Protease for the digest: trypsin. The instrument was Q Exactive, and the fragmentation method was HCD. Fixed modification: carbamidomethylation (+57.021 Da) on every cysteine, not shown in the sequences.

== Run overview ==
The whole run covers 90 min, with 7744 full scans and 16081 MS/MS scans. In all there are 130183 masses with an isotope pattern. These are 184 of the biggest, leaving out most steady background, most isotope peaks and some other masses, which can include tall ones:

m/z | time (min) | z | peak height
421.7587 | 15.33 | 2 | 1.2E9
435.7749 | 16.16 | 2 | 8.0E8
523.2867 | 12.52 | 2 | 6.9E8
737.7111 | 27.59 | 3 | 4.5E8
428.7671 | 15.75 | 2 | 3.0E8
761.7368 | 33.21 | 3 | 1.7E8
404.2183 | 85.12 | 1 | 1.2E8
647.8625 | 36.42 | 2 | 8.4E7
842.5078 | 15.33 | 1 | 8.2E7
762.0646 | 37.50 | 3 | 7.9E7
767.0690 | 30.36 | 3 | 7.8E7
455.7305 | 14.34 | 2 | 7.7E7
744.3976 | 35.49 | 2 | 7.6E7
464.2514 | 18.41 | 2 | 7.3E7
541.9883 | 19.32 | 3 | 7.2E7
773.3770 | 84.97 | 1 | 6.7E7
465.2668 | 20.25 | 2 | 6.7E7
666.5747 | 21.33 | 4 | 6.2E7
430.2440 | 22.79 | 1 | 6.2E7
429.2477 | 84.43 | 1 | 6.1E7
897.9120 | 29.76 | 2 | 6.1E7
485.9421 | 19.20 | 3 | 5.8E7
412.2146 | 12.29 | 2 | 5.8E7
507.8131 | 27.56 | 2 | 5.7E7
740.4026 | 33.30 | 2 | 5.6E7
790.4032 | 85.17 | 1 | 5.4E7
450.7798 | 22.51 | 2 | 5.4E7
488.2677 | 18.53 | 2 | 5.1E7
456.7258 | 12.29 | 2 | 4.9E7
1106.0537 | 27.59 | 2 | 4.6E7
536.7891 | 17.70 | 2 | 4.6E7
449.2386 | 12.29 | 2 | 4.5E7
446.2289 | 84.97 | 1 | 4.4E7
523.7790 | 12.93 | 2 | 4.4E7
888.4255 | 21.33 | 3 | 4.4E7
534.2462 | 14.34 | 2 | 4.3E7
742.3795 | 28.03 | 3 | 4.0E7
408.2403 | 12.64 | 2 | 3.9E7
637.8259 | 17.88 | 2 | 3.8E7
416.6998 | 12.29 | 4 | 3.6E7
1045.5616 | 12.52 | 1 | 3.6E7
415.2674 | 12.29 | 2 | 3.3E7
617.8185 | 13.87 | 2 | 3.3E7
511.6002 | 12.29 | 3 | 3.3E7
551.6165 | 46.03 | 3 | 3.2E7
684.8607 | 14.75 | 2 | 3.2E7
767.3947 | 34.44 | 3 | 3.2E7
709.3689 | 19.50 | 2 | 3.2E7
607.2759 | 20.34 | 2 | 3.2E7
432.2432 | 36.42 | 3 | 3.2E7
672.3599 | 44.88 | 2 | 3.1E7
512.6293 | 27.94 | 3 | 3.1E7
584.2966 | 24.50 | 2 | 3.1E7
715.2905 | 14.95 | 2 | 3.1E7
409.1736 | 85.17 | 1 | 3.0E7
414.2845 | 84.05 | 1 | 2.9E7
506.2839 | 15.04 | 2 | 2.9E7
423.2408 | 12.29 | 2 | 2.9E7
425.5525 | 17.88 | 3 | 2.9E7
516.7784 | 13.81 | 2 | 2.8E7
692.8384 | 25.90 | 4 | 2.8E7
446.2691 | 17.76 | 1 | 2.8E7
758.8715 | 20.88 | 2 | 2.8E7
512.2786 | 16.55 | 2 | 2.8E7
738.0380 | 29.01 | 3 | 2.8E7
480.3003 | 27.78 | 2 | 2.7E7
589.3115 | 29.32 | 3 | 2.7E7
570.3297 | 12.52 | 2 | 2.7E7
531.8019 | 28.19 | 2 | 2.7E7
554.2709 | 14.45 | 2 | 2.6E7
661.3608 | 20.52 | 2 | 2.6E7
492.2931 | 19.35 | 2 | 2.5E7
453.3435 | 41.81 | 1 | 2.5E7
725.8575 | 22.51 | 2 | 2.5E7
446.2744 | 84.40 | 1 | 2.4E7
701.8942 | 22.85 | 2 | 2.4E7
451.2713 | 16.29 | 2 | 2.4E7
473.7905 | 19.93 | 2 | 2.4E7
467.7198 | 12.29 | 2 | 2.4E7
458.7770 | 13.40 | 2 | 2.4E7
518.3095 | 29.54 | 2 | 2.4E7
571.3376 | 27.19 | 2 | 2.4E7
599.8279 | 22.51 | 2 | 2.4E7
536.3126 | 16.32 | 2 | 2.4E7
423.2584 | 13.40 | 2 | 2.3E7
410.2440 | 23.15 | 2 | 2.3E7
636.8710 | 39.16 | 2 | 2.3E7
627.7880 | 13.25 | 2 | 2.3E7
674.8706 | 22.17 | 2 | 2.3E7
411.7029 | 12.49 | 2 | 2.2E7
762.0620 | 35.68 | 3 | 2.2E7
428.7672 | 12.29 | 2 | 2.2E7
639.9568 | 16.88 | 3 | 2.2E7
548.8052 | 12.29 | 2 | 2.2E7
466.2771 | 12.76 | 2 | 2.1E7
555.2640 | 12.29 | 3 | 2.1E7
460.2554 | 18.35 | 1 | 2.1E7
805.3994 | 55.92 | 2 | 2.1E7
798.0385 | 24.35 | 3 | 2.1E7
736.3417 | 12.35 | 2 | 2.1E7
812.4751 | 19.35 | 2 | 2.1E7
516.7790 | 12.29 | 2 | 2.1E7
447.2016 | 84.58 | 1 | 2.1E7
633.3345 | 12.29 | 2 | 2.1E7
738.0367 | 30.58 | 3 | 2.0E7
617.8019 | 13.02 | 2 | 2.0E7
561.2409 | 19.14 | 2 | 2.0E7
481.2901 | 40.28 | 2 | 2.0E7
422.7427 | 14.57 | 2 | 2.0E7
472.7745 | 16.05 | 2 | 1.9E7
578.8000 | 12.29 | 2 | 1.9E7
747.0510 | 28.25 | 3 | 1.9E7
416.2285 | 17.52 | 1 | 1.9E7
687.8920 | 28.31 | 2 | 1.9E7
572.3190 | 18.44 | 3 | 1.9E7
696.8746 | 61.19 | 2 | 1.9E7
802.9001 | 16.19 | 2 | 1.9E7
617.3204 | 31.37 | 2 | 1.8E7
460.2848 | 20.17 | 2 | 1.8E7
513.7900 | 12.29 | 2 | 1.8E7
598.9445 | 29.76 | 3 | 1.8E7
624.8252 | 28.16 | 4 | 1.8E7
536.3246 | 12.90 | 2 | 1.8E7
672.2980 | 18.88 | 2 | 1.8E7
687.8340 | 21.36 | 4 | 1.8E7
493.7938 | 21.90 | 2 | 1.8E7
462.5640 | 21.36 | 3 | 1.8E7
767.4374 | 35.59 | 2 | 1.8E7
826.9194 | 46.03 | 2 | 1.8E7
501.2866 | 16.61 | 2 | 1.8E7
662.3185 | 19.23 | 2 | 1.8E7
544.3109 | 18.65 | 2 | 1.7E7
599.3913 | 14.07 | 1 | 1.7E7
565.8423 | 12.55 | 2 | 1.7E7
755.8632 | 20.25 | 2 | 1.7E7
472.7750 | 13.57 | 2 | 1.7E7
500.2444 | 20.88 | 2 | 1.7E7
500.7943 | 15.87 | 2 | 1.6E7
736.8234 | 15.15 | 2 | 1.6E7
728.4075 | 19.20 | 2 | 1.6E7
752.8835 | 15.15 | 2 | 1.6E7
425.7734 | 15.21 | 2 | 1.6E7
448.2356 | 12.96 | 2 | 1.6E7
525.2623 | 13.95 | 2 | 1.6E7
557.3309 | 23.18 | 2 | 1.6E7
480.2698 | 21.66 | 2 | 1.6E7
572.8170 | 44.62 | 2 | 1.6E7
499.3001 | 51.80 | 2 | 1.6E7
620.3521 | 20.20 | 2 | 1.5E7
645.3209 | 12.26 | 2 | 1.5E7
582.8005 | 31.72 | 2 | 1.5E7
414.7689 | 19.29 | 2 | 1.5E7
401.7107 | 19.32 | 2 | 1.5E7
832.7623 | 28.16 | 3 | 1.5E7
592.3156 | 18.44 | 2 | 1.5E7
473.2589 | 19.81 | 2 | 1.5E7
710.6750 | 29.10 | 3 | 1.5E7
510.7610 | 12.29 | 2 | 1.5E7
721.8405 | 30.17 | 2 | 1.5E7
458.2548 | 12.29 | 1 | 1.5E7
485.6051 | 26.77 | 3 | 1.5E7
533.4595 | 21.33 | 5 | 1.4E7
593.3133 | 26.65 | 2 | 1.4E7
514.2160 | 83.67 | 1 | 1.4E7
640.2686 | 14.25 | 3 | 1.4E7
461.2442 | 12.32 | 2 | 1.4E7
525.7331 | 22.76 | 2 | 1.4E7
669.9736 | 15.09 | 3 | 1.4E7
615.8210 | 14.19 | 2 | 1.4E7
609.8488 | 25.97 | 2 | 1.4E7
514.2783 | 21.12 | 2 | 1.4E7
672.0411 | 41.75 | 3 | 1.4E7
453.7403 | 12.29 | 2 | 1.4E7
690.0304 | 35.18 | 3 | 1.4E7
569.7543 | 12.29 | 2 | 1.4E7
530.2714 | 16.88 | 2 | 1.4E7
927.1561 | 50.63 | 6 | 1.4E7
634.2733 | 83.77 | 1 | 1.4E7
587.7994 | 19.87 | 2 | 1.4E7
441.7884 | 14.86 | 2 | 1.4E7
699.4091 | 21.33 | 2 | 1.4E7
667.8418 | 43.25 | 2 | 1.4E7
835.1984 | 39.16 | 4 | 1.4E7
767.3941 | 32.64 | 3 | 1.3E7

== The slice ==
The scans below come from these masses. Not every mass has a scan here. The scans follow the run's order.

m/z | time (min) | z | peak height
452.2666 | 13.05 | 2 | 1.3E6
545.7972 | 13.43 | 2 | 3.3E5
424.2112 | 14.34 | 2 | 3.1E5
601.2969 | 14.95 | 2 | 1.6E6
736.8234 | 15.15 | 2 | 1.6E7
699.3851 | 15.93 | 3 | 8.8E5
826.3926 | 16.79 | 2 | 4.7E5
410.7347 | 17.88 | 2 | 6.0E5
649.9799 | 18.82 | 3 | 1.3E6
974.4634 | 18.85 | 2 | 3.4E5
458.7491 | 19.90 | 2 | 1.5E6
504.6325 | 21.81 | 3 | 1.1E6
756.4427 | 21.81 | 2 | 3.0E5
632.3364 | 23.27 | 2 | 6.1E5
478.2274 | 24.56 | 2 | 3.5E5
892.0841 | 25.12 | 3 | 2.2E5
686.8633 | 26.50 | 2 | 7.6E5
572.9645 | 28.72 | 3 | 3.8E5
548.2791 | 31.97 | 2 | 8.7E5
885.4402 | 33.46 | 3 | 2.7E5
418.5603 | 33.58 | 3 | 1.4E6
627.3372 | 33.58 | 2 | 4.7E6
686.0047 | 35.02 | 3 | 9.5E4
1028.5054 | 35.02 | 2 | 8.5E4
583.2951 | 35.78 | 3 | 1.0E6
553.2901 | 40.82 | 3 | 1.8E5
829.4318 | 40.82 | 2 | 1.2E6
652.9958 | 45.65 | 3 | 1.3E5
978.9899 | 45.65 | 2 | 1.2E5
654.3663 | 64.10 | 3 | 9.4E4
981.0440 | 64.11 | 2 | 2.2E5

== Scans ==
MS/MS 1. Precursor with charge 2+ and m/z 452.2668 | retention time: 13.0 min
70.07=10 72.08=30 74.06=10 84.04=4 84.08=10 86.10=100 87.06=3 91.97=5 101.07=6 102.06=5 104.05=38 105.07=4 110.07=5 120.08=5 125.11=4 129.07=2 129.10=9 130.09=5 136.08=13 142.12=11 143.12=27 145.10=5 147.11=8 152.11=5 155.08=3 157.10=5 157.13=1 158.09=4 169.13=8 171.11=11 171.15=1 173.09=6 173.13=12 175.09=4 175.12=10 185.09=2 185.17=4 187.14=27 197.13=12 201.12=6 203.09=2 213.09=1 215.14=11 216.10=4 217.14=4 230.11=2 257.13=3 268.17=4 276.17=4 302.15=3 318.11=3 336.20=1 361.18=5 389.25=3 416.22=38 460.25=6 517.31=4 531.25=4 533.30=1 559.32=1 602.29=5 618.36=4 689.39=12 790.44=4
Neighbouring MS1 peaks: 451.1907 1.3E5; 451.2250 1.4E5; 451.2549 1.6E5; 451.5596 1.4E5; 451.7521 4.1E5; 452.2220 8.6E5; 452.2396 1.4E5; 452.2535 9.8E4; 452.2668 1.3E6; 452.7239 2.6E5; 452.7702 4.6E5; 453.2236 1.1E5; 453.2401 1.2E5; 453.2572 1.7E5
Candidates: unknown

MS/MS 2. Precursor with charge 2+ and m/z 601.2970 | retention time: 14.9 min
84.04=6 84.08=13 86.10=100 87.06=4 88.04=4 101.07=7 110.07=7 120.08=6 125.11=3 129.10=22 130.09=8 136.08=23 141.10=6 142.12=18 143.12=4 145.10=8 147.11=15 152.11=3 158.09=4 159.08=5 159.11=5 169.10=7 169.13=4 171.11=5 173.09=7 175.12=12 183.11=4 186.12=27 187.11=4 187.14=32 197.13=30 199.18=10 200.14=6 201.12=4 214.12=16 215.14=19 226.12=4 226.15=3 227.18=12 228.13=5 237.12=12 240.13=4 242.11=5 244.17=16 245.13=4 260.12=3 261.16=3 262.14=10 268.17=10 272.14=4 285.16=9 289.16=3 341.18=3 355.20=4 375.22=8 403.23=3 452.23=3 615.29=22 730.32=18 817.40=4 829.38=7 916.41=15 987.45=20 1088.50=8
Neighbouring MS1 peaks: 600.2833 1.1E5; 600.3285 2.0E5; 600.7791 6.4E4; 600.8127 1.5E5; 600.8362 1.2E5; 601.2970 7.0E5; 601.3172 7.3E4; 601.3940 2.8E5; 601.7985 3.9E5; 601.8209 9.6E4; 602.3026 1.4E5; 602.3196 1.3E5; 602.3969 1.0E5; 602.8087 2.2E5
Candidates:
1. ITASVDYYNR - 99%
Peak assignments: imm. L/I = 86.10, a2 = 187.14, b2-H2O = 197.13, imm. Y = 136.08, y4 = 615.29, y8 = 987.45, b2 = 215.14, y5 = 730.32, y7 = 916.41, y1 = 175.12, b3-H2O = 268.17, y9 = 1088.50, int. TA-CO = 145.10, y6 = 829.38, int. SV-H2O = 169.10, int. TA = 173.09, int. SV-CO = 159.11, int. AS = 159.08, int. TAS-H2O = 242.11, b4-H2O = 355.20, imm. N = 87.06, y2-NH3 = 272.14, int. SV = 187.11, imm. D = 88.04, y1-NH3 = 158.09, y3 = 452.23, y2 = 289.16, int. TAS = 260.12

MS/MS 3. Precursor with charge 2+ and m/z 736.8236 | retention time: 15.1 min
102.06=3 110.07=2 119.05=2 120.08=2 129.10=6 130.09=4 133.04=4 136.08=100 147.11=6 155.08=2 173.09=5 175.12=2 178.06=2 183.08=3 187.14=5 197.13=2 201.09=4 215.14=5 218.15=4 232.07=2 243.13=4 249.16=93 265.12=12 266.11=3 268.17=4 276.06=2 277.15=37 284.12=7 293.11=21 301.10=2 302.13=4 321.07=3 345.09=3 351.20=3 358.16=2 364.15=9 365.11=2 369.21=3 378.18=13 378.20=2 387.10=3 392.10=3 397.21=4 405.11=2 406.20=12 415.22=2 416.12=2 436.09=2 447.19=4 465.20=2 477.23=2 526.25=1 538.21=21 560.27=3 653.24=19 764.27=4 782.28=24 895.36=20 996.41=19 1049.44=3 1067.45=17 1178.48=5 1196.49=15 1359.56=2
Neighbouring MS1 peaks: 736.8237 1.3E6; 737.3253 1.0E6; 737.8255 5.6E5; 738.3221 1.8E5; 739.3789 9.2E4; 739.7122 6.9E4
Candidates:
1. IYEATLEDCCAK - 50%
2. LYEATLEDCCAK - 50%
Mass alone cannot separate the I and L versions.
Peak assignments for the leading candidate: imm. Y = 136.08, a2 = 249.16, b2 = 277.15, y6 = 782.28, int. YE = 293.11, y4 = 538.21, y7 = 895.36, y5 = 653.24, y8 = 996.41, y9 = 1067.45, y10 = 1196.49, y3 = 378.18, int. YE-CO = 265.12, b3 = 406.20, int. YEA = 364.15, int. EAT-H2O = 284.12, y1-H2O = 129.10, y1 = 147.11, int. AT = 173.09, int. TL-CO = 187.14, y10-H2O = 1178.48, int. TL = 215.14, int. EA = 201.09, y2 = 218.15, y6-H2O = 764.27, imm. C(cam) = 133.04, int. EAT = 302.13, int. LE = 243.13, y1-NH3 = 130.09, int. EA-H2O = 183.08, int. CCA = 392.10, int. CC = 321.07, int. EDC-H2O = 387.10, imm. E = 102.06, y9-H2O = 1049.44, b5-H2O = 560.27, y11 = 1359.56, int. DC = 276.06, int. DCC = 436.09, int. LED = 358.16, int. AT-H2O = 155.08, int. EDC = 405.11, int. EATL = 415.22, b4 = 477.23, int. TL-H2O = 197.13, int. YEAT = 465.20, int. CA = 232.07, a3 = 378.20

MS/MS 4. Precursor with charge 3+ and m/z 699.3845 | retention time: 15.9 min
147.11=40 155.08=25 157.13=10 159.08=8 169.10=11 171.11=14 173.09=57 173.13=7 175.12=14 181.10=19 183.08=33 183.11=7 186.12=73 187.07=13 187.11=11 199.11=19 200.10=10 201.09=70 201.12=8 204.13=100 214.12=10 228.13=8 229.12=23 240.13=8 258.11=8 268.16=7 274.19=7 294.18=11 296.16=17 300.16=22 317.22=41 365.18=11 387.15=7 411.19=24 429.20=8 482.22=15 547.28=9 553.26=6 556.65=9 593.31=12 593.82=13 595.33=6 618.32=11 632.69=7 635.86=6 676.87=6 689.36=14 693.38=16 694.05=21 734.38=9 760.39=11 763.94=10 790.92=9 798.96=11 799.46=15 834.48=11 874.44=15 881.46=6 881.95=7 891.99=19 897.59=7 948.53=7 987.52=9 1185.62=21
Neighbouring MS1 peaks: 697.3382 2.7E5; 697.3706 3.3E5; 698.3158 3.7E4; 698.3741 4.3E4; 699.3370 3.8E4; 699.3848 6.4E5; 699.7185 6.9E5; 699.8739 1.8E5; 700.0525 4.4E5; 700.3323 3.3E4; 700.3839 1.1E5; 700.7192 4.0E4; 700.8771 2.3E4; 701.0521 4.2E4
Candidates:
1. EALDAAQKEQDRPTLIIGK - 90%
Peak assignments: y2 = 204.13, y2-H2O = 186.12, b2 = 201.09, a2 = 173.09, y3 = 317.22, y1 = 147.11, b2-H2O = 183.08, b4-H2O = 411.19, int. LD = 229.12, int. ALD = 300.16, int. PT = 199.11, int. PT-H2O = 181.10, y16 2+ = 891.99, b3-H2O = 296.16, p-H2O 3+ = 693.38, y14 2+ M+1 = 799.46, b5-H2O = 482.22, int. IG = 171.11, int. DA = 187.07, y15 2+ = 834.48, y14 2+ = 798.96, y2-NH3 = 187.11, int. AQ = 200.10, int. DA-CO = 159.08, int. EQ = 258.11, int. LD-CO = 201.12, b4 = 429.20, y17 2+ = 948.53, b16-NH3 2+ = 881.95, y17 3+ = 632.69, y8 = 897.59, b16-H2O 2+ = 881.46, b6-H2O = 553.26

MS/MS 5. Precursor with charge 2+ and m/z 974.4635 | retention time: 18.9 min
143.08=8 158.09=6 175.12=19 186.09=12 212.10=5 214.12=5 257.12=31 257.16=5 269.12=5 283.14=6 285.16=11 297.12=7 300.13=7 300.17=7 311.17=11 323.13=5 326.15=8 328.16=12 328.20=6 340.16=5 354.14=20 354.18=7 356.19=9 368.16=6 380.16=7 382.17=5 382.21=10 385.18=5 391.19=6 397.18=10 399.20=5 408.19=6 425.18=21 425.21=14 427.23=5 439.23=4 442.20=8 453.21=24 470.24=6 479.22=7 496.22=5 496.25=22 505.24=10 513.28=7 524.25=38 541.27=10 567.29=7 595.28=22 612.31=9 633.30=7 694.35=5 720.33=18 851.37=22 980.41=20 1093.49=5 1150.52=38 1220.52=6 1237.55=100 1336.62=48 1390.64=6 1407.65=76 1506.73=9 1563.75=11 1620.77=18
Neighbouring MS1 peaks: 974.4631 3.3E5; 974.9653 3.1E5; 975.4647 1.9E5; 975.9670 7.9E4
Candidates:
1. AANAGGVAVSGLEMSQNSER - 99%
Peak assignments: y11 = 1237.55, y13 = 1407.65, y12 = 1336.62, y10 = 1150.52, b7-NH3 = 524.25, b3 = 257.12, b8-NH3 = 595.28, y7 = 851.37, b6-NH3 = 425.18, y8 = 980.41, y1 = 175.12, y16 = 1620.77, y6 = 720.33, int. AN = 186.09, b4 = 328.16, int. AGGV = 285.16, y15 = 1563.75, y4 = 505.24, b7 = 541.27, y14 = 1506.73, b8 = 612.31, b2 = 143.08, b6 = 442.20, y5 = 633.30, a7 = 513.28, int. NAGG = 300.13, a4 = 300.17, y1-NH3 = 158.09, y11-NH3 = 1220.52, y13-NH3 = 1390.64, y3 = 391.19, b5-NH3 = 368.16, b9-NH3 = 694.35, y9 = 1093.49, int. GGV = 214.12, b5 = 385.18

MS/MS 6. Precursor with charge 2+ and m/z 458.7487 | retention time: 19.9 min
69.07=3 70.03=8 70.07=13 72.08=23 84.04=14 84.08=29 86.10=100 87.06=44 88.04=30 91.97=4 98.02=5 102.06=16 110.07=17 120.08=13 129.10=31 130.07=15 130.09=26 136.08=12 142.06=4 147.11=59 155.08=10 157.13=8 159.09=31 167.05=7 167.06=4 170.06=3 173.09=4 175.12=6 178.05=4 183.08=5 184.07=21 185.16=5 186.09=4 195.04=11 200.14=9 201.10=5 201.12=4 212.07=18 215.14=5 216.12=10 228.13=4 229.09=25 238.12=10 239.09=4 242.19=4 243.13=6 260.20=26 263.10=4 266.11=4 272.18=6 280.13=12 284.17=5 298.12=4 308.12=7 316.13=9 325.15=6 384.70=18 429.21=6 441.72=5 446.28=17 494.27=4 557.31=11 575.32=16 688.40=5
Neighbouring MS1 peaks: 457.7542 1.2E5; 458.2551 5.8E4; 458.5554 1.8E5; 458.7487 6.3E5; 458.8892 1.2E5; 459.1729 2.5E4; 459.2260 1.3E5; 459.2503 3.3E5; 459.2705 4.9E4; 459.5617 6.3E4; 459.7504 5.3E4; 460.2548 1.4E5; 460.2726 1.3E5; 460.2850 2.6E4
Candidates:
1. NNIEWLK - 99%
Peak assignments: imm. L/I = 86.10, y1 = 147.11, a1 = 87.06, y1-H2O = 129.10, imm. W = 159.09, imm. K-NH3 = 84.08, y1-NH3 = 130.09, y2 = 260.20, b2 = 229.09, b2-NH3 = 212.07, y3 = 446.28, imm. E = 102.06, y4 = 575.32, imm. E-H2O = 84.04, y4-H2O = 557.31, int. NI-CO = 200.14, int. EW = 316.13, int. IE = 243.13, int. IEW = 429.21, b3-NH3 = 325.15, int. IE-CO = 215.14, a2 = 201.10, y5 = 688.40, y2-H2O = 242.19, int. EW-H2O = 298.12, int. NI = 228.13

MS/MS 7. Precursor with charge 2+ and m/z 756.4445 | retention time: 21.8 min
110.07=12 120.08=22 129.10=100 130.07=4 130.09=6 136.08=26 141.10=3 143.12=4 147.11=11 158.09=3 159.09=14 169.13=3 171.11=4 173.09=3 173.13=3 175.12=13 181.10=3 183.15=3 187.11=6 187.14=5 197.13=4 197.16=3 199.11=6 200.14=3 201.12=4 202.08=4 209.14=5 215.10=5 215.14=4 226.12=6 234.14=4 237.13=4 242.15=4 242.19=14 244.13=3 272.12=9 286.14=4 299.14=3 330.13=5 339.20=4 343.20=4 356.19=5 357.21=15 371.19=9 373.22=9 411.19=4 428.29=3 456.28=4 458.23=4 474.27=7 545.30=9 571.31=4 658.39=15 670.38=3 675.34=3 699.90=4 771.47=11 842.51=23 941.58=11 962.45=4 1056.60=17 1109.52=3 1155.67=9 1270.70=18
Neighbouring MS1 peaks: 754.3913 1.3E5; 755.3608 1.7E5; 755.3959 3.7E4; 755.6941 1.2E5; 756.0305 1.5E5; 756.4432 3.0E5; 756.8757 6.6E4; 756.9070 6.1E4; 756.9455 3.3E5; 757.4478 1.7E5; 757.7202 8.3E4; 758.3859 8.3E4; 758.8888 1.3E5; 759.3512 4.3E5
Candidates:
1. LKDVDVAILATPTR - 99%
Peak assignments: y8 = 842.51, y12 = 1270.70, y10 = 1056.60, y6 = 658.39, b3 = 357.21, b2 = 242.19, y1 = 175.12, y7 = 771.47, y9 = 941.58, int. ATPT = 371.19, y3 = 373.22, y5 = 545.30, y11 = 1155.67, y4 = 474.27, y3-NH3 = 356.19, int. DVD = 330.13, int. KDV = 343.20, b5 = 571.31, b4 = 456.28, int. DVA = 286.14, y13 2+ = 699.90, b3-H2O = 339.20, int. KDVD = 458.23, a4 = 428.29, y1-NH3 = 158.09, b6 = 670.38

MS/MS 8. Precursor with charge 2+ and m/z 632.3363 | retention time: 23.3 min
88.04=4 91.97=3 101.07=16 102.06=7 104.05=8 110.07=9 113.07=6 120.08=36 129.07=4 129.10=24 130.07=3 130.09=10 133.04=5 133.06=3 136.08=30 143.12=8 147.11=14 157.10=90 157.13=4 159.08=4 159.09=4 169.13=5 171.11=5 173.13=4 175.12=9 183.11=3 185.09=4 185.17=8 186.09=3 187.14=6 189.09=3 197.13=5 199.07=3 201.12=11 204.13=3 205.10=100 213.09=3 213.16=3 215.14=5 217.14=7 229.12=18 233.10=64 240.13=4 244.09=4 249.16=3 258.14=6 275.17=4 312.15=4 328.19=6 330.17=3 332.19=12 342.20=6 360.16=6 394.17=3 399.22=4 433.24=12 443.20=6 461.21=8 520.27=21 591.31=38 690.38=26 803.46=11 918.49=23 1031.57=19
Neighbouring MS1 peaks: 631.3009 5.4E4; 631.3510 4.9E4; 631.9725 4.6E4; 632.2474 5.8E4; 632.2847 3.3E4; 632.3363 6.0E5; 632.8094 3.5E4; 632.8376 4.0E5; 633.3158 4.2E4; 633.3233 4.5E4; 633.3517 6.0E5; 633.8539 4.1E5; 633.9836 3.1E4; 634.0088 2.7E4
Candidates:
1. TMIDLVASTGQK - 99%
Peak assignments: a2 = 205.10, b2 = 233.10, y6 = 591.31, y7 = 690.38, y1-H2O = 129.10, y9 = 918.49, y5 = 520.27, y10 = 1031.57, int. ID = 229.12, imm. Q = 101.07, y1 = 147.11, y3 = 332.19, y4 = 433.24, int. ID-CO = 201.12, y8 = 803.46, y1-NH3 = 130.09, int. VA-CO = 143.12, int. LV-CO = 185.17, imm. M = 104.05, b4 = 461.21, int. IDL = 342.20, int. DLV = 328.19, b4-H2O = 443.20, int. MID = 360.16, y2-NH3 = 258.14, int. VA = 171.11, imm. D = 88.04, y2 = 275.17, int. DLVA = 399.22, int. AS = 159.08, int. ST = 189.09, int. LV = 213.16, int. GQ = 186.09

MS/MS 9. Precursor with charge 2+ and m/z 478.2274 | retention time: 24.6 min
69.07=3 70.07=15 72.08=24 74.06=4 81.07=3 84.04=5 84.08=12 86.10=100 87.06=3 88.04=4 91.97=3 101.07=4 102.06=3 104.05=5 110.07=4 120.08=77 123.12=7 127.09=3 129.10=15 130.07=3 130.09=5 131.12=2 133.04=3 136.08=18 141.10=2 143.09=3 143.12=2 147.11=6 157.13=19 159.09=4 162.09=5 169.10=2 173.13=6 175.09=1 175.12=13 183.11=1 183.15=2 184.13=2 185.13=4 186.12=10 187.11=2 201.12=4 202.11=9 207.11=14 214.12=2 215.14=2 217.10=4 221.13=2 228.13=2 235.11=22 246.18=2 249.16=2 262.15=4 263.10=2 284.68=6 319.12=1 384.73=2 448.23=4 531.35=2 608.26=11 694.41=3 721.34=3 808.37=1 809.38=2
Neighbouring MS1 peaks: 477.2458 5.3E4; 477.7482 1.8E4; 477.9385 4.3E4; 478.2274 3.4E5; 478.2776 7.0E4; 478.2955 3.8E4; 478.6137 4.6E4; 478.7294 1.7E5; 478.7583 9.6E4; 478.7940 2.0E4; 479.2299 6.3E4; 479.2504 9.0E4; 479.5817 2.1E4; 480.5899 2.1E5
Candidates:
1. FSICWSR - 99%
Peak assignments: imm. L/I = 86.10, imm. F = 120.08, b2 = 235.11, a2 = 207.11, y1 = 175.12, y4 = 608.26, int. SI-CO = 173.13, y3 = 448.23, int. SI = 201.12, imm. W = 159.09, b2-H2O = 217.10, y2 = 262.15, y5 = 721.34, imm. C(cam) = 133.04, int. SI-H2O = 183.11, y6 = 808.37

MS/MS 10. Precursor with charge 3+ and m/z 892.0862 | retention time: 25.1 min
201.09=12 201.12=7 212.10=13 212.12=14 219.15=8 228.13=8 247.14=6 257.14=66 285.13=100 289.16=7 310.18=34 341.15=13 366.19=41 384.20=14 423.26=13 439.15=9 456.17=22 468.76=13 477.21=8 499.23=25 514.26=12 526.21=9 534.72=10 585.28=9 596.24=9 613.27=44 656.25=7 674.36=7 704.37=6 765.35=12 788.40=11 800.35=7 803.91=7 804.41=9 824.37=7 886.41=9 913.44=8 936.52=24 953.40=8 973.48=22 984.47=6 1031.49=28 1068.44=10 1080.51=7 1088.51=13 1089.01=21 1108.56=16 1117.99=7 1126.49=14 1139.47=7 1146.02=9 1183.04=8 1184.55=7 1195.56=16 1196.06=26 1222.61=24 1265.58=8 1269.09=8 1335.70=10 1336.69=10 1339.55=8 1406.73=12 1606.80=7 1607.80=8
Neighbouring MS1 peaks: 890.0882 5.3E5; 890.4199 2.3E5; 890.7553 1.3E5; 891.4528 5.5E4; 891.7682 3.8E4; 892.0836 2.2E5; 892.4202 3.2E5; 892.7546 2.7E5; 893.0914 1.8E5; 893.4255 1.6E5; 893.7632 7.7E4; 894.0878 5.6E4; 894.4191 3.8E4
Candidates:
1. HFVDNPNEDAEALNGN[Deamidated]LREDIYK - 99%
Peak assignments: b2 = 285.13, a2 = 257.14, b5 = 613.27, b3-H2O = 366.19, y2 = 310.18, y18 2+ = 1031.49, y21 2+ M+1 = 1196.06, b4 = 499.23, y7 = 936.52, y10 = 1222.61, int. PNED = 456.17, y19 2+ M+1 = 1089.01, y21 2+ = 1195.56, y9 = 1108.56, b3 = 384.20, b20 2+ = 1126.49, y7 2+ = 468.76, y3 = 423.26, int. NP = 212.10, y19 2+ = 1088.51, int. PNE = 341.15, int. N[Deamidated]LRE = 514.26, int. AE = 201.09, y12 = 1406.73, y11 M+1 = 1336.69, y11 = 1335.70, b9 = 1068.44, b9 2+ = 534.72, y20 2+ = 1146.02, b5-NH3 = 596.24, a5 = 585.28, b9-NH3 2+ = 526.21, y14 2+ M+1 = 804.41, p-NH3 3+ = 886.41, b8 2+ = 477.21, b8 = 953.40, int. FV-CO = 219.15, b21 2+ = 1183.04, y14 M+1 = 1607.80, int. LN = 228.13, b12 = 1339.55, y22 2+ = 1269.09, int. PNEDAE = 656.25, y14 = 1606.80, y14 2+ = 803.91, b7 = 824.37, b20-NH3 2+ = 1117.99, b10 = 1139.47, int. FV = 247.14

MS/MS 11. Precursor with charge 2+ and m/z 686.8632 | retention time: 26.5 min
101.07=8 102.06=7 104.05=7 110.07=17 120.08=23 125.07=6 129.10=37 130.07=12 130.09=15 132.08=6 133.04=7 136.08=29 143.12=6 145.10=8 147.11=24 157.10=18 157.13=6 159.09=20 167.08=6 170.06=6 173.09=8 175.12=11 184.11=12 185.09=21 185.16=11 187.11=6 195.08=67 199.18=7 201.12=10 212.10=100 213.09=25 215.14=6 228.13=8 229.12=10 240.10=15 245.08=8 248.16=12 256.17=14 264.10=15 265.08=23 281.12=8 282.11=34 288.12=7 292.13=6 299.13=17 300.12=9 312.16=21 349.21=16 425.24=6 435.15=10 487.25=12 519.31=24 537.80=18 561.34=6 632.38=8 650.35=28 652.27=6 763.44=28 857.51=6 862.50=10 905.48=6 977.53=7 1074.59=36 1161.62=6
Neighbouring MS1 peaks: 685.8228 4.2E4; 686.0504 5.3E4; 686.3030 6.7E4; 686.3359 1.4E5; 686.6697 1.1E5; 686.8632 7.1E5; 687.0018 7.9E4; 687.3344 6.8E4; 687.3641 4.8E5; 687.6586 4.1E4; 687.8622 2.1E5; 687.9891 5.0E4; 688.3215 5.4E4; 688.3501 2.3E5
Candidates:
1. NPSPDVIMGLTTK - 99%
Peak assignments: b2 = 212.10, b2-NH3 = 195.08, y1-H2O = 129.10, y10 = 1074.59, b3-NH3 = 282.11, y7 = 763.44, y6 = 650.35, int. PD = 213.09, y1 = 147.11, y5 = 519.31, int. PS = 185.09, int. PDV = 312.16, int. PS-CO = 157.10, y10 2+ = 537.80, b3 = 299.13, y3 = 349.21, y1-NH3 = 130.09, a2 = 184.11, y2 = 248.16, y8 = 862.50, int. SPD = 300.12, b3-H2O = 281.12, imm. M = 104.05, y9 = 977.53, int. PDVI = 425.24, y11 = 1161.62, int. LT = 215.14, int. PS-H2O = 167.08

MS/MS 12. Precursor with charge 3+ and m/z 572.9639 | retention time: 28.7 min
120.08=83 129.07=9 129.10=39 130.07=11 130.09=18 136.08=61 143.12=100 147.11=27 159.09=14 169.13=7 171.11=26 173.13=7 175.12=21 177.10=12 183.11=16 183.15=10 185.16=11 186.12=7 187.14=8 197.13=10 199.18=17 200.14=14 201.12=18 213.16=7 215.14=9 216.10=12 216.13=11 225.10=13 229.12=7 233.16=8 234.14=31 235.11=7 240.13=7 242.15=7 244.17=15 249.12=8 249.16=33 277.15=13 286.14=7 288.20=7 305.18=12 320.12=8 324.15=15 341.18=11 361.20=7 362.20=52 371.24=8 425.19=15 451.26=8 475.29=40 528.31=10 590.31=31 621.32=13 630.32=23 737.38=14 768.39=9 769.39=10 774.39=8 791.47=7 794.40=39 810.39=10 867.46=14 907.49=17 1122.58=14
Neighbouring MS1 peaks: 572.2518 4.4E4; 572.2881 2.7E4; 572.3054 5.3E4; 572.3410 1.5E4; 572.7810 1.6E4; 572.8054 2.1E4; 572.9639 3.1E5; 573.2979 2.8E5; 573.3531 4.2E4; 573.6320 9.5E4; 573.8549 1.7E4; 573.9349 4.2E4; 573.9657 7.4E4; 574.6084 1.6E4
Candidates:
1. GLTWHSQLGFDIGASK - 99%
Peak assignments: a2 = 143.12, imm. F = 120.08, y4 = 362.20, y5 = 475.29, y8 = 794.40, y1-H2O = 129.10, y2 = 234.14, y6 = 590.31, y1 = 147.11, b2 = 171.11, y12 2+ = 630.32, int. DI-CO = 201.12, y1-NH3 = 130.09, y9 = 907.49, int. TWH = 425.19, a3 = 244.17, int. WH = 324.15, imm. W = 159.09, y7 = 737.38, y11 = 1122.58, int. HS = 225.10, y12-H2O 2+ = 621.32, y3 = 305.18, int. SQ = 216.10, y2-H2O = 216.13, int. LT-H2O = 197.13, b7 = 810.39, int. GA = 129.07, int. LT = 215.14, int. GFD = 320.12, int. LT-CO = 187.14, int. DIG = 286.14, int. QL = 242.15, int. DI = 229.12

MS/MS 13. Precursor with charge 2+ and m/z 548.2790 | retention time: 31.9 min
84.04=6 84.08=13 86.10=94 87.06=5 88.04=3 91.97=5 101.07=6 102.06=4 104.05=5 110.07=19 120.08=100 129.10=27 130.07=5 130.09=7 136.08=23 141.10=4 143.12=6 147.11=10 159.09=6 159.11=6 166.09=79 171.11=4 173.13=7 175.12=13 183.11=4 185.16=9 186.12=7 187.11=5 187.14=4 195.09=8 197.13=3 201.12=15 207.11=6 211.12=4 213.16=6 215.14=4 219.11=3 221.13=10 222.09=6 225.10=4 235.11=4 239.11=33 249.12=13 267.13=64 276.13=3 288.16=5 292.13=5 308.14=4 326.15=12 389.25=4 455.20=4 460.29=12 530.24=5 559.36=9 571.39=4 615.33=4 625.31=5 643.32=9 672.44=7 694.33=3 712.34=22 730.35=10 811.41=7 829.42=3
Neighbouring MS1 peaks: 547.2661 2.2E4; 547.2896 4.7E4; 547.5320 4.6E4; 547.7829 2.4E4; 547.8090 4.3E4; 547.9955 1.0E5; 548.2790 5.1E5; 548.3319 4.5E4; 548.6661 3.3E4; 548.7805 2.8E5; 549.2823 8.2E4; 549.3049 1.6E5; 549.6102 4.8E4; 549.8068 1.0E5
Candidates:
1. THSFGLSVTF - 99%
Peak assignments: imm. F = 120.08, imm. L/I = 86.10, y1 = 166.09, y2 = 267.13, b2 = 239.11, b7-H2O = 712.34, imm. H = 110.07, int. LS = 201.12, y2-H2O = 249.12, b3 = 326.15, b7 = 730.35, b6 = 643.32, int. LS-CO = 173.13, b8-H2O = 811.41, int. SF-CO = 207.11, int. GL-CO = 143.12, int. SV-CO = 159.11, b5 = 530.24, b6-H2O = 625.31, int. SVT = 288.16, int. SFG = 292.13, int. SV = 187.11, int. LS-H2O = 183.11, int. HS = 225.10, int. GL = 171.11, int. SF = 235.11, b3-H2O = 308.14, a6 = 615.33, a2 = 211.12, b4-H2O = 455.20, b8 = 829.42

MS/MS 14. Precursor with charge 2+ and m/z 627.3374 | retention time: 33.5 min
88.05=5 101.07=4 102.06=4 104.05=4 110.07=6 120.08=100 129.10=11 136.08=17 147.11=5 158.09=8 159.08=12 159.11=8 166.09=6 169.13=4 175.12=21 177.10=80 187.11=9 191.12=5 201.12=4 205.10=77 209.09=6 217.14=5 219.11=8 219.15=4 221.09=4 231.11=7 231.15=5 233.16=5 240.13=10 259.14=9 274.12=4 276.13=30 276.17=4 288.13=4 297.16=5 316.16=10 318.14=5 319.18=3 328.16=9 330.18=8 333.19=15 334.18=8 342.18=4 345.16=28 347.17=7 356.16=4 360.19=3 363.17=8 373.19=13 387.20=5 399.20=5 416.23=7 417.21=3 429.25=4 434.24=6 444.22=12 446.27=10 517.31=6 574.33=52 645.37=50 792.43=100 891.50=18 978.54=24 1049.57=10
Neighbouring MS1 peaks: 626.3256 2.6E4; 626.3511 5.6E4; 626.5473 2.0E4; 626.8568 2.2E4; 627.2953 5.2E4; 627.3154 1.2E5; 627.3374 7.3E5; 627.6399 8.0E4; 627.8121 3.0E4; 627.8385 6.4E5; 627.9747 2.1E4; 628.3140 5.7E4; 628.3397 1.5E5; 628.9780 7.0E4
Candidates:
1. GFASVFAGAIGTR - 99%
Peak assignments: y8 = 792.43, imm. F = 120.08, a2 = 177.10, b2 = 205.10, y6 = 574.33, y7 = 645.37, b3 = 276.13, b4-H2O = 345.16, y10 = 978.54, y1 = 175.12, y9 = 891.50, y3 = 333.19, int. AS = 159.08, b5-H2O = 444.22, y4 = 446.27, y11 = 1049.57, y3-NH3 = 316.16, int. SV = 187.11, y1-NH3 = 158.09, int. SV-CO = 159.11, int. FA = 219.11, b4 = 363.17, int. SVF = 334.18, int. FAGA = 347.17, y5 = 517.31, int. FA-CO = 191.12, y4-NH3 = 429.25, y2 = 276.17

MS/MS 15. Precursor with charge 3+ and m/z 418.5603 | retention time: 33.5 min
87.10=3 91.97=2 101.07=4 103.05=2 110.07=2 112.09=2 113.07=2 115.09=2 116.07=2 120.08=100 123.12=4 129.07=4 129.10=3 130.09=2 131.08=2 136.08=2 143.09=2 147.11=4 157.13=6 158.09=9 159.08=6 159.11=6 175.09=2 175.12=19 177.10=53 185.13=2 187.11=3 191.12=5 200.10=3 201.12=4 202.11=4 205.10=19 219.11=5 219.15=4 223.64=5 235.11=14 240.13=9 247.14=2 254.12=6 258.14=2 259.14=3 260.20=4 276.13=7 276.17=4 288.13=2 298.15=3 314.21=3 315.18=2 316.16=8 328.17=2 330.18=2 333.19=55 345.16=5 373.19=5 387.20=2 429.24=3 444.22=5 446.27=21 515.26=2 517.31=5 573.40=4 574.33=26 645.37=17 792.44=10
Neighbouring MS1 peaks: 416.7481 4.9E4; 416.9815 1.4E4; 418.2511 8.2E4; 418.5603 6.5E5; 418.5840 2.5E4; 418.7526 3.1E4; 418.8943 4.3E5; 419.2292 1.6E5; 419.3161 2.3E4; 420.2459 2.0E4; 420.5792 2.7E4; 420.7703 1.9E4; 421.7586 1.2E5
Same neutral mass as scan 14, in a different charge state and at about the same time. Shared peaks include that scan's y1, y2, y3, y4, y5, y6, y7 and y8.
Candidates:
1. GFASVFAGAIGTR - 99%
Peak assignments: imm. F = 120.08, y3 = 333.19, a2 = 177.10, y6 = 574.33, y4 = 446.27, b2 = 205.10, y1 = 175.12, y7 = 645.37, y8 = 792.44, y1-NH3 = 158.09, int. ASV-H2O = 240.13, y3-NH3 = 316.16, b3 = 276.13, int. SV-CO = 159.11, int. AI-CO = 157.13, int. AS = 159.08, b5-H2O = 444.22, y5 = 517.31, b4-H2O = 345.16, int. FA-CO = 191.12, y4 2+ = 223.64, int. FA = 219.11, int. VF-CO = 219.15, int. AG = 129.07, int. AG-CO = 101.07, y2 = 276.17, int. SV = 187.11, y2-NH3 = 259.14, int. AGA = 200.10, y4-NH3 = 429.24, int. VF = 247.14, int. AS-CO = 131.08, y3-H2O = 315.18, int. AI = 185.13, int. ASV = 258.14, imm. R-NH3 = 112.09

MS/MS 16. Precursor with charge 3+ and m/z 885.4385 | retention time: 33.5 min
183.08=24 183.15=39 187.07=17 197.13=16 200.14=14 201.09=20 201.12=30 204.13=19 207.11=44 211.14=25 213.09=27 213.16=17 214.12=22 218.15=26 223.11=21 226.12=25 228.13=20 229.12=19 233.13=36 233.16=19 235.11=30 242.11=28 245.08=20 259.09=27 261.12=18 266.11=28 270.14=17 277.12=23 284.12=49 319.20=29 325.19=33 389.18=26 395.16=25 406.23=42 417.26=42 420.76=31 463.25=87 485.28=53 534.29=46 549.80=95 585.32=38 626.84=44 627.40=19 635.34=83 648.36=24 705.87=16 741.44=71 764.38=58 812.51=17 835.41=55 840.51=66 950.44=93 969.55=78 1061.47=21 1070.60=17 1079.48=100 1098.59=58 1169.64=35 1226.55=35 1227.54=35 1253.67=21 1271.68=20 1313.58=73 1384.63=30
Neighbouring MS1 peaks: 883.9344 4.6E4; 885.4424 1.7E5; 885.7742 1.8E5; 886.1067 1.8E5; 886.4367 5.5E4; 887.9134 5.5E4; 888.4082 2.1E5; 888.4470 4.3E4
Candidates:
1. FLRPINVEEATASFEDAETAGSTAK - 99%
Peak assignments: y11 = 1079.48, b9 2+ = 549.80, y10 = 950.44, y5 = 463.25, y7 = 635.34, b8 = 969.55, y13 = 1313.58, b6 = 741.44, b7 = 840.51, b9 = 1098.59, y8 = 764.38, y9 = 835.41, b8 2+ = 485.28, y6 = 534.29, b11-H2O 2+ = 626.84, int. SF-CO = 207.11, b3 = 417.26, y4 = 406.23, int. PI-CO = 183.15, b10 2+ = 585.32, y12 M+1 = 1227.54, b10 = 1169.64, y12 = 1226.55, int. PIN = 325.19, b7 2+ = 420.76, y2-NH3 = 201.12, int. SF = 235.11, y3 = 319.20, int. EE = 259.09, y2 = 218.15, int. PI = 211.14, int. EA-H2O = 183.08, int. FE = 277.12, int. NV = 214.12, y11-H2O = 1061.47, int. EA = 201.09, int. ED = 245.08, int. IN = 228.13, int. VE = 229.12, b5 = 627.40, a2 = 233.16, a7 = 812.51, int. DA = 187.07, a9 = 1070.60, b13-H2O 2+ = 705.87, y2-H2O = 200.14

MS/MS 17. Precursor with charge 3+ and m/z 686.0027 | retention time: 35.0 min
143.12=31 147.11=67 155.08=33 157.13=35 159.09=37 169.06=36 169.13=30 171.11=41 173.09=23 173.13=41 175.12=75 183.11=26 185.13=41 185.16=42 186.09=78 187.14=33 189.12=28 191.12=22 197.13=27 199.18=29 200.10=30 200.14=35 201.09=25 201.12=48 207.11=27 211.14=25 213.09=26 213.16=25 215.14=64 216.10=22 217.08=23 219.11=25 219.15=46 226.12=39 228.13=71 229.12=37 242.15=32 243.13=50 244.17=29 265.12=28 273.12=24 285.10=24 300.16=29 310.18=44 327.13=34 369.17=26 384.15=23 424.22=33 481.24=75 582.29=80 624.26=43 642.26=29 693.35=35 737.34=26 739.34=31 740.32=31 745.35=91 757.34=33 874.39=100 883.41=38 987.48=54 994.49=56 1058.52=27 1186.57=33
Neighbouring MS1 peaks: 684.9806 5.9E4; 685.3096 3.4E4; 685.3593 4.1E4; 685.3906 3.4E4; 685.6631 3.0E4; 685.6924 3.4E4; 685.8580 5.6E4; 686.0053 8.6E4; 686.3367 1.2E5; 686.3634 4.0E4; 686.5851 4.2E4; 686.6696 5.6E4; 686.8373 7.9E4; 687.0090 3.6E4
Candidates:
1. GQENTGAVIGAALEYTGNYK - 99%
Peak assignments: y7 = 874.39, y6 = 745.35, y5 = 582.29, b2 = 186.09, y4 = 481.24, int. GAV = 228.13, y1 = 147.11, y8 = 987.48, y2 = 310.18, b2-NH3 = 169.06, y11 = 1186.57, y3 = 424.22, b8 = 757.34, int. IGA = 242.15, b8-H2O = 739.34, b8-NH3 = 740.32, int. GAA = 200.10, y9 = 1058.52, int. NTG = 273.12

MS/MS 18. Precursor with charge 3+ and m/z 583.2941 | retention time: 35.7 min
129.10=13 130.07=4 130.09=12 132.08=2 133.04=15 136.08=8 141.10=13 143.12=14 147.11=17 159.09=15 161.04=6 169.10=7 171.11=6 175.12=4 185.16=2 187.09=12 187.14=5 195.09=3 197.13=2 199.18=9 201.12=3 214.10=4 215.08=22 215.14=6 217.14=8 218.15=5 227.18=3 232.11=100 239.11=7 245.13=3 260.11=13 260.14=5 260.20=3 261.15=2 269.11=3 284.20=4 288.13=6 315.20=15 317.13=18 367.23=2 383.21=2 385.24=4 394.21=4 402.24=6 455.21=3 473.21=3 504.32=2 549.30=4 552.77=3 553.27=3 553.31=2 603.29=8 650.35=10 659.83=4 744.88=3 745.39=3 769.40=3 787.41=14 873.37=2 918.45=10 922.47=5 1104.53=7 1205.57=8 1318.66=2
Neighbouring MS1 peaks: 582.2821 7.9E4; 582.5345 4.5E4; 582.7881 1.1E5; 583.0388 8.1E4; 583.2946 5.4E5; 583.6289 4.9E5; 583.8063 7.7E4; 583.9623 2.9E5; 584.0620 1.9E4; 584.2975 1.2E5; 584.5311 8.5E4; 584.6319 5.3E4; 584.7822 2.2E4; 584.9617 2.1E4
Candidates:
1. CVGIITWMHTFSPAK - 99%
Peak assignments: a2 = 232.11, b3 = 317.13, y1 = 147.11, a1 = 133.04, y3 = 315.20, imm. W = 159.09, y7 = 787.41, int. GI-CO = 143.12, y1-H2O = 129.10, b2 = 260.11, int. PA-CO = 141.10, y1-NH3 = 130.09, y8 = 918.45, y6 = 650.35, int. II-CO = 199.18, y10 = 1205.57, y10 2+ = 603.29, int. PA = 169.10, y9 = 1104.53, int. HT = 239.11, int. GI = 171.11, int. IT = 215.14, y4 = 402.24, int. TW = 288.13, int. IT-CO = 187.14, int. TW-CO = 260.14, y2 = 218.15, int. GIIT = 385.24, y11 2+ = 659.83, int. GII = 284.20, y5 = 549.30, y7 2+ = 394.21, y9 2+ M+1 = 553.27, y2-NH3 = 201.12, y7-H2O = 769.40, y9 2+ = 552.77, int. II = 227.18, int. HTFS = 473.21, y13 2+ M+1 = 745.39, int. MH = 269.11, y13 2+ = 744.88, y11 = 1318.66, int. IT-H2O = 197.13

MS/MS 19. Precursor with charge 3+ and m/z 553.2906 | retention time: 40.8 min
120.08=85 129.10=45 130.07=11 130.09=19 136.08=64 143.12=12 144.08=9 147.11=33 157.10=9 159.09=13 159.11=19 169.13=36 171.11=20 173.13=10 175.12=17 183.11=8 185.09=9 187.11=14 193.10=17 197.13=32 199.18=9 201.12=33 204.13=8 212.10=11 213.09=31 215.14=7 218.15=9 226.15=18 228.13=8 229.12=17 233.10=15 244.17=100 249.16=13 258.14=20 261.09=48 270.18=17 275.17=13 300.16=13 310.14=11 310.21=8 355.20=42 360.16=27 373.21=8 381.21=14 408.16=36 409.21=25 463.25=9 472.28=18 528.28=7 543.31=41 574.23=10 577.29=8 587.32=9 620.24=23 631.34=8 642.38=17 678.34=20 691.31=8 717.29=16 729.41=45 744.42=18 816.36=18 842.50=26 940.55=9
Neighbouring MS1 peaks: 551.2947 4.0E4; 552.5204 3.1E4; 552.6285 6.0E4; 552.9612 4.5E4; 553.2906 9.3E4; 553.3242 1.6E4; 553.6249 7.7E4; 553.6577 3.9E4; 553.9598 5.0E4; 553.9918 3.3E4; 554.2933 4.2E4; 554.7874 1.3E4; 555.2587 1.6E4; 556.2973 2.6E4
Candidates:
1. MEFPDPVISVAVEPK - 99%
Peak assignments: y2 = 244.17, imm. F = 120.08, b2 = 261.09, y7 = 729.41, y1-H2O = 129.10, y3-H2O = 355.20, y5 = 543.31, b3 = 408.16, int. PV-CO = 169.13, y1 = 147.11, int. IS = 201.12, int. PV = 197.13, int. PD = 213.09, int. FPD = 360.16, y8 = 842.50, int. PDPV = 409.21, b5 = 620.24, int. SVA = 258.14, int. VA = 171.11, y1-NH3 = 130.09, y2-H2O = 226.15, y4 = 472.28, b7 = 816.36, y6 = 642.38, int. VAV = 270.18, int. VE = 229.12, b6 = 717.29, a2 = 233.10, y3 2+ = 187.11, int. AVE = 300.16, int. VA-CO = 143.12, int. PDP = 310.14, int. IS-CO = 173.13, int. PD-CO = 185.09, int. PVI = 310.21, y3 = 373.21, int. IS-H2O = 183.11

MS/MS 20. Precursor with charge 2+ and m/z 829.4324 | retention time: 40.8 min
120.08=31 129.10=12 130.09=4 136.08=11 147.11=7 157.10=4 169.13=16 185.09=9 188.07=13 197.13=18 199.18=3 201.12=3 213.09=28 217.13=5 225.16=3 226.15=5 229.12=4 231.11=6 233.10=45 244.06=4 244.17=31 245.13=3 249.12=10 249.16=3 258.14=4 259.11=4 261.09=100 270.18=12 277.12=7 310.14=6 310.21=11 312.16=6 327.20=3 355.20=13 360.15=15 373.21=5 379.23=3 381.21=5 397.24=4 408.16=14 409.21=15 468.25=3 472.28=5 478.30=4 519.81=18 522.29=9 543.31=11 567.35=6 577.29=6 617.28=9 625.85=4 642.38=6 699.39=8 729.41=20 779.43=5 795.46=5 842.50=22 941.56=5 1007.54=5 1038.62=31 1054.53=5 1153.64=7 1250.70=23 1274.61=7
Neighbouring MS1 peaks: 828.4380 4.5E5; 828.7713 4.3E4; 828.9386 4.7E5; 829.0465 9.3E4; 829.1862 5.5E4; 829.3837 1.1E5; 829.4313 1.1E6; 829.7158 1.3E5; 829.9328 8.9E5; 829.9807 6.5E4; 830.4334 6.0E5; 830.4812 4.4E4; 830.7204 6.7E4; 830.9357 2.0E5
Same neutral mass as scan 19, at another charge and at about the same time. Shared peaks include scan 19's y1, y2, y3, y4, y5, y6, y7 and y8.
Candidates:
1. MEFPDPVISVAVEPK - 99%
Peak assignments: b2 = 261.09, a2 = 233.10, imm. F = 120.08, y2 = 244.17, y10 = 1038.62, int. PD = 213.09, y12 = 1250.70, y8 = 842.50, y7 = 729.41, int. PV = 197.13, y10 2+ = 519.81, int. PV-CO = 169.13, int. FPD = 360.15, int. PDPV = 409.21, b3 = 408.16, y3-H2O = 355.20, y1-H2O = 129.10, int. VAV = 270.18, int. PVI = 310.21, y5 = 543.31, int. EF-CO = 249.12, int. PD-CO = 185.09, int. PDPVI = 522.29, y13 2+ = 699.39, y11 = 1153.64, int. EF = 277.12, y1 = 147.11, int. DPV = 312.16, y6 = 642.38, int. PDP = 310.14, int. PVISVA = 567.35, y2-H2O = 226.15, int. FP-CO = 217.13, y9 = 941.56, y3 = 373.21, y4 = 472.28, int. SVA = 258.14, int. VE = 229.12, y12 2+ = 625.85, int. PVIS = 397.24, y1-NH3 = 130.09, int. EF-H2O = 259.11, int. FP = 245.13, int. IS = 201.12

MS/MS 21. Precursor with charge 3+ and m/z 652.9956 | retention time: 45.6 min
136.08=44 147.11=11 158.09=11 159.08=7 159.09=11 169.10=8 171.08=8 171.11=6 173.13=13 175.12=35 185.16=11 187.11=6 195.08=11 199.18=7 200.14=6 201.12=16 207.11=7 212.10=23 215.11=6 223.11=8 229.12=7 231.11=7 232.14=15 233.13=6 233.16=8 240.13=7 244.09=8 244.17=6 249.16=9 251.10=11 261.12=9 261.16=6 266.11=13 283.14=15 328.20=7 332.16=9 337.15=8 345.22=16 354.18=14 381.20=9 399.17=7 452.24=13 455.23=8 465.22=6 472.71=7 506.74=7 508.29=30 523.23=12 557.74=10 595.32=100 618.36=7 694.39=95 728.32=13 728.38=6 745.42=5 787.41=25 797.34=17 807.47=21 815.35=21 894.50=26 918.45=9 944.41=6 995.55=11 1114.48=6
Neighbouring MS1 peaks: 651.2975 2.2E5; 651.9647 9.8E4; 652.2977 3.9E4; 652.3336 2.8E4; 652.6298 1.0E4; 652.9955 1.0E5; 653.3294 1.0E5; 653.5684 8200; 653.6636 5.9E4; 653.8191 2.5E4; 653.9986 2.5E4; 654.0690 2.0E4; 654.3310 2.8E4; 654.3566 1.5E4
Candidates:
1. NPAATGTDSFTSLVSYLGR - 99%
Peak assignments: y5 = 595.32, y6 = 694.39, imm. Y = 136.08, y1 = 175.12, y4 = 508.29, y8 = 894.50, b2 = 212.10, b9 = 815.35, y7 = 807.47, b9-H2O = 797.34, int. SL = 201.12, y3 = 345.22, b3 = 283.14, y2 = 232.14, b4 = 354.18, int. SL-CO = 173.13, b3-NH3 = 266.11, b8 = 728.32, y1-NH3 = 158.09, b2-NH3 = 195.08, int. SY = 251.10, y9 = 995.55, b5 = 455.23, int. SY-CO = 223.11, b4-NH3 = 337.15, int. PA = 169.10, y3-NH3 = 328.20, int. PAA = 240.13, int. TG = 159.08, int. VS = 187.11, y2-NH3 = 215.11, int. LG = 171.11, b10-H2O = 944.41

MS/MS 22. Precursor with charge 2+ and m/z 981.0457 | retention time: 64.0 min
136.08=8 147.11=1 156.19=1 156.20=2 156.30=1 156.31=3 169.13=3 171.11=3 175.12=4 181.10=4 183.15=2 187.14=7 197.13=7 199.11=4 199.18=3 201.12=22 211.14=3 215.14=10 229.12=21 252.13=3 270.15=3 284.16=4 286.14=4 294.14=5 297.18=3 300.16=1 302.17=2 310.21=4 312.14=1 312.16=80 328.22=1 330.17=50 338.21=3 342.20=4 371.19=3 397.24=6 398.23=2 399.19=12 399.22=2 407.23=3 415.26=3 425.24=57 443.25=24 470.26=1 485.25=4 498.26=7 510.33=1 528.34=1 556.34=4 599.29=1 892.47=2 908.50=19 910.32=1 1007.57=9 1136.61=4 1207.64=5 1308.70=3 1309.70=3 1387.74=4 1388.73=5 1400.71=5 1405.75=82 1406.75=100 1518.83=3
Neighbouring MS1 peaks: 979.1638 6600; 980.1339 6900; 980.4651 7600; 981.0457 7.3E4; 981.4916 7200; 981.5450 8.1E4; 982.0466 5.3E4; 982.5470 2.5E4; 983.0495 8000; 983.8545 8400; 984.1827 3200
Candidates:
1. DLTLIPTAEVPLVNYFR - 99%
Peak assignments: y12 M+1 = 1406.75, y12 = 1405.75, b3-H2O = 312.16, b4-H2O = 425.24, b3 = 330.17, b4 = 443.25, a2 = 201.12, b2 = 229.12, y7 = 908.50, int. PTAE = 399.19, int. LT = 215.14, y8 = 1007.57, imm. Y = 136.08, int. VP = 197.13, int. LT-CO = 187.14, int. PTAEV = 498.26, y10 = 1207.64, y12-H2O M+1 = 1388.73, y1 = 175.12, int. PT = 199.11, int. VPL = 310.21, y9 = 1136.61, int. PT-H2O = 181.10, b5 = 556.34, y12-H2O = 1387.74, y3 = 485.25, y11 M+1 = 1309.70, y13 = 1518.83, int. PTA-H2O = 252.13, y11 = 1308.70, a4 = 415.26, int. IP = 211.14, int. PTA = 270.15, int. VP-CO = 169.13, int. PT-CO = 171.11, a3 = 302.17, int. IP-CO = 183.15, y4 = 599.29, int. AEV = 300.16, int. LTL = 328.22, a5 = 528.34

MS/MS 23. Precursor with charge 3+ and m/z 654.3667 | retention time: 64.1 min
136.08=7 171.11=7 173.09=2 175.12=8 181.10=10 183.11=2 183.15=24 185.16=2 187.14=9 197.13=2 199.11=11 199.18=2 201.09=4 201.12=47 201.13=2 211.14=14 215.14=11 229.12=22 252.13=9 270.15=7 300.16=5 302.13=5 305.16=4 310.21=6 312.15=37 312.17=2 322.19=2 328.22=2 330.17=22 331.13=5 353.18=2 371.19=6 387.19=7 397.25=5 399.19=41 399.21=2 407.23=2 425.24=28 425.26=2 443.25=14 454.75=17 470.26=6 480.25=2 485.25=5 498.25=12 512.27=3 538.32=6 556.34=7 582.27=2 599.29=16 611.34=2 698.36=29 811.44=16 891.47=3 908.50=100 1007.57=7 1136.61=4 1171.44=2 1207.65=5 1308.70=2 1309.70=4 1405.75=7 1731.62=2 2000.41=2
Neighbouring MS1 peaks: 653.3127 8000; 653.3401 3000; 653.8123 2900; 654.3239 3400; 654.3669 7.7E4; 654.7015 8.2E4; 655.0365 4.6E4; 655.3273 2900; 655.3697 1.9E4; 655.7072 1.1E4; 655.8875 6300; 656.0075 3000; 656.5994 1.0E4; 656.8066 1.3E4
The same neutral mass as scan 22, in a different charge state and at about the same time. Shared peaks include that scan's y3, y4, y7, y8, y9, y10, y11 and y12.
Candidates:
1. DLTLIPTAEVPLVNYFR - 99%
Peak assignments: y7 = 908.50, a2 = 201.12, int. PTAE = 399.19, b3-H2O = 312.15, y5 = 698.36, b4-H2O = 425.24, int. IP-CO = 183.15, b2 = 229.12, b3 = 330.17, y7 2+ = 454.75, y6 = 811.44, y4 = 599.29, int. IP = 211.14, b4 = 443.25, int. PTAEV = 498.25, int. LT = 215.14, int. PT = 199.11, int. PT-H2O = 181.10, int. LT-CO = 187.14, int. PTA-H2O = 252.13, y1 = 175.12, y12 = 1405.75, y8 = 1007.57, int. PT-CO = 171.11, imm. Y = 136.08, b5 = 556.34, int. PTA = 270.15, int. VPL = 310.21, b5-H2O = 538.32, y3 = 485.25, int. TAE = 302.13, y10 = 1207.65, int. AEV = 300.16, y2-NH3 = 305.16, y9 = 1136.61, int. AE = 201.09, y7-NH3 = 891.47, y11 = 1308.70, int. TA = 173.09, y2 = 322.19, y4-NH3 = 582.27, int. VP = 197.13, int. LTL = 328.22

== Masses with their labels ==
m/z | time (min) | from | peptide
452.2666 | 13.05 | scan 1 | unassigned
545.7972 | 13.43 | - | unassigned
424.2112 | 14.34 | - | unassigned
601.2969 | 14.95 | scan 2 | ITASVDYYNR
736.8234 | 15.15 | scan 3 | IYEATLEDCCAK (I or L uncertain)
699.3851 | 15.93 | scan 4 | EALDAAQKEQDRPTLIIGK
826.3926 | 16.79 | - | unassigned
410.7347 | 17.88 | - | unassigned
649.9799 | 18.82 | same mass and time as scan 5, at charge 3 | AANAGGVAVSGLEMSQNSER
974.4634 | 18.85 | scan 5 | AANAGGVAVSGLEMSQNSER
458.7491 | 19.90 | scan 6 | NNIEWLK
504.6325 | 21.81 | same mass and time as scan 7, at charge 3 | LKDVDVAILATPTR
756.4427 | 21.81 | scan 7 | LKDVDVAILATPTR
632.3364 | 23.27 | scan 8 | TMIDLVASTGQK
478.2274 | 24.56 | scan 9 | FSICWSR
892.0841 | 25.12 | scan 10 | HFVDNPNEDAEALNGN[Deamidated]LREDIYK
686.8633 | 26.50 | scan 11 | NPSPDVIMGLTTK
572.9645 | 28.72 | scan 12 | GLTWHSQLGFDIGASK
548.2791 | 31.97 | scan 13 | THSFGLSVTF
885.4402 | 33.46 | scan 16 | FLRPINVEEATASFEDAETAGSTAK
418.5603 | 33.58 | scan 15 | GFASVFAGAIGTR
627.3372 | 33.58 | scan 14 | GFASVFAGAIGTR
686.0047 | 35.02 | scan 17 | GQENTGAVIGAALEYTGNYK
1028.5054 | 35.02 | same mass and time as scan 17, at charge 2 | GQENTGAVIGAALEYTGNYK
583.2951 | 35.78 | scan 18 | CVGIITWMHTFSPAK
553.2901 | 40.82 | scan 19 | MEFPDPVISVAVEPK
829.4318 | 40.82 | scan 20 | MEFPDPVISVAVEPK
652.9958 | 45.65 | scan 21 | NPAATGTDSFTSLVSYLGR
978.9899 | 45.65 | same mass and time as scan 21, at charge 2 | NPAATGTDSFTSLVSYLGR
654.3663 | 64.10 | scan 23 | DLTLIPTAEVPLVNYFR
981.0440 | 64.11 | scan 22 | DLTLIPTAEVPLVNYFR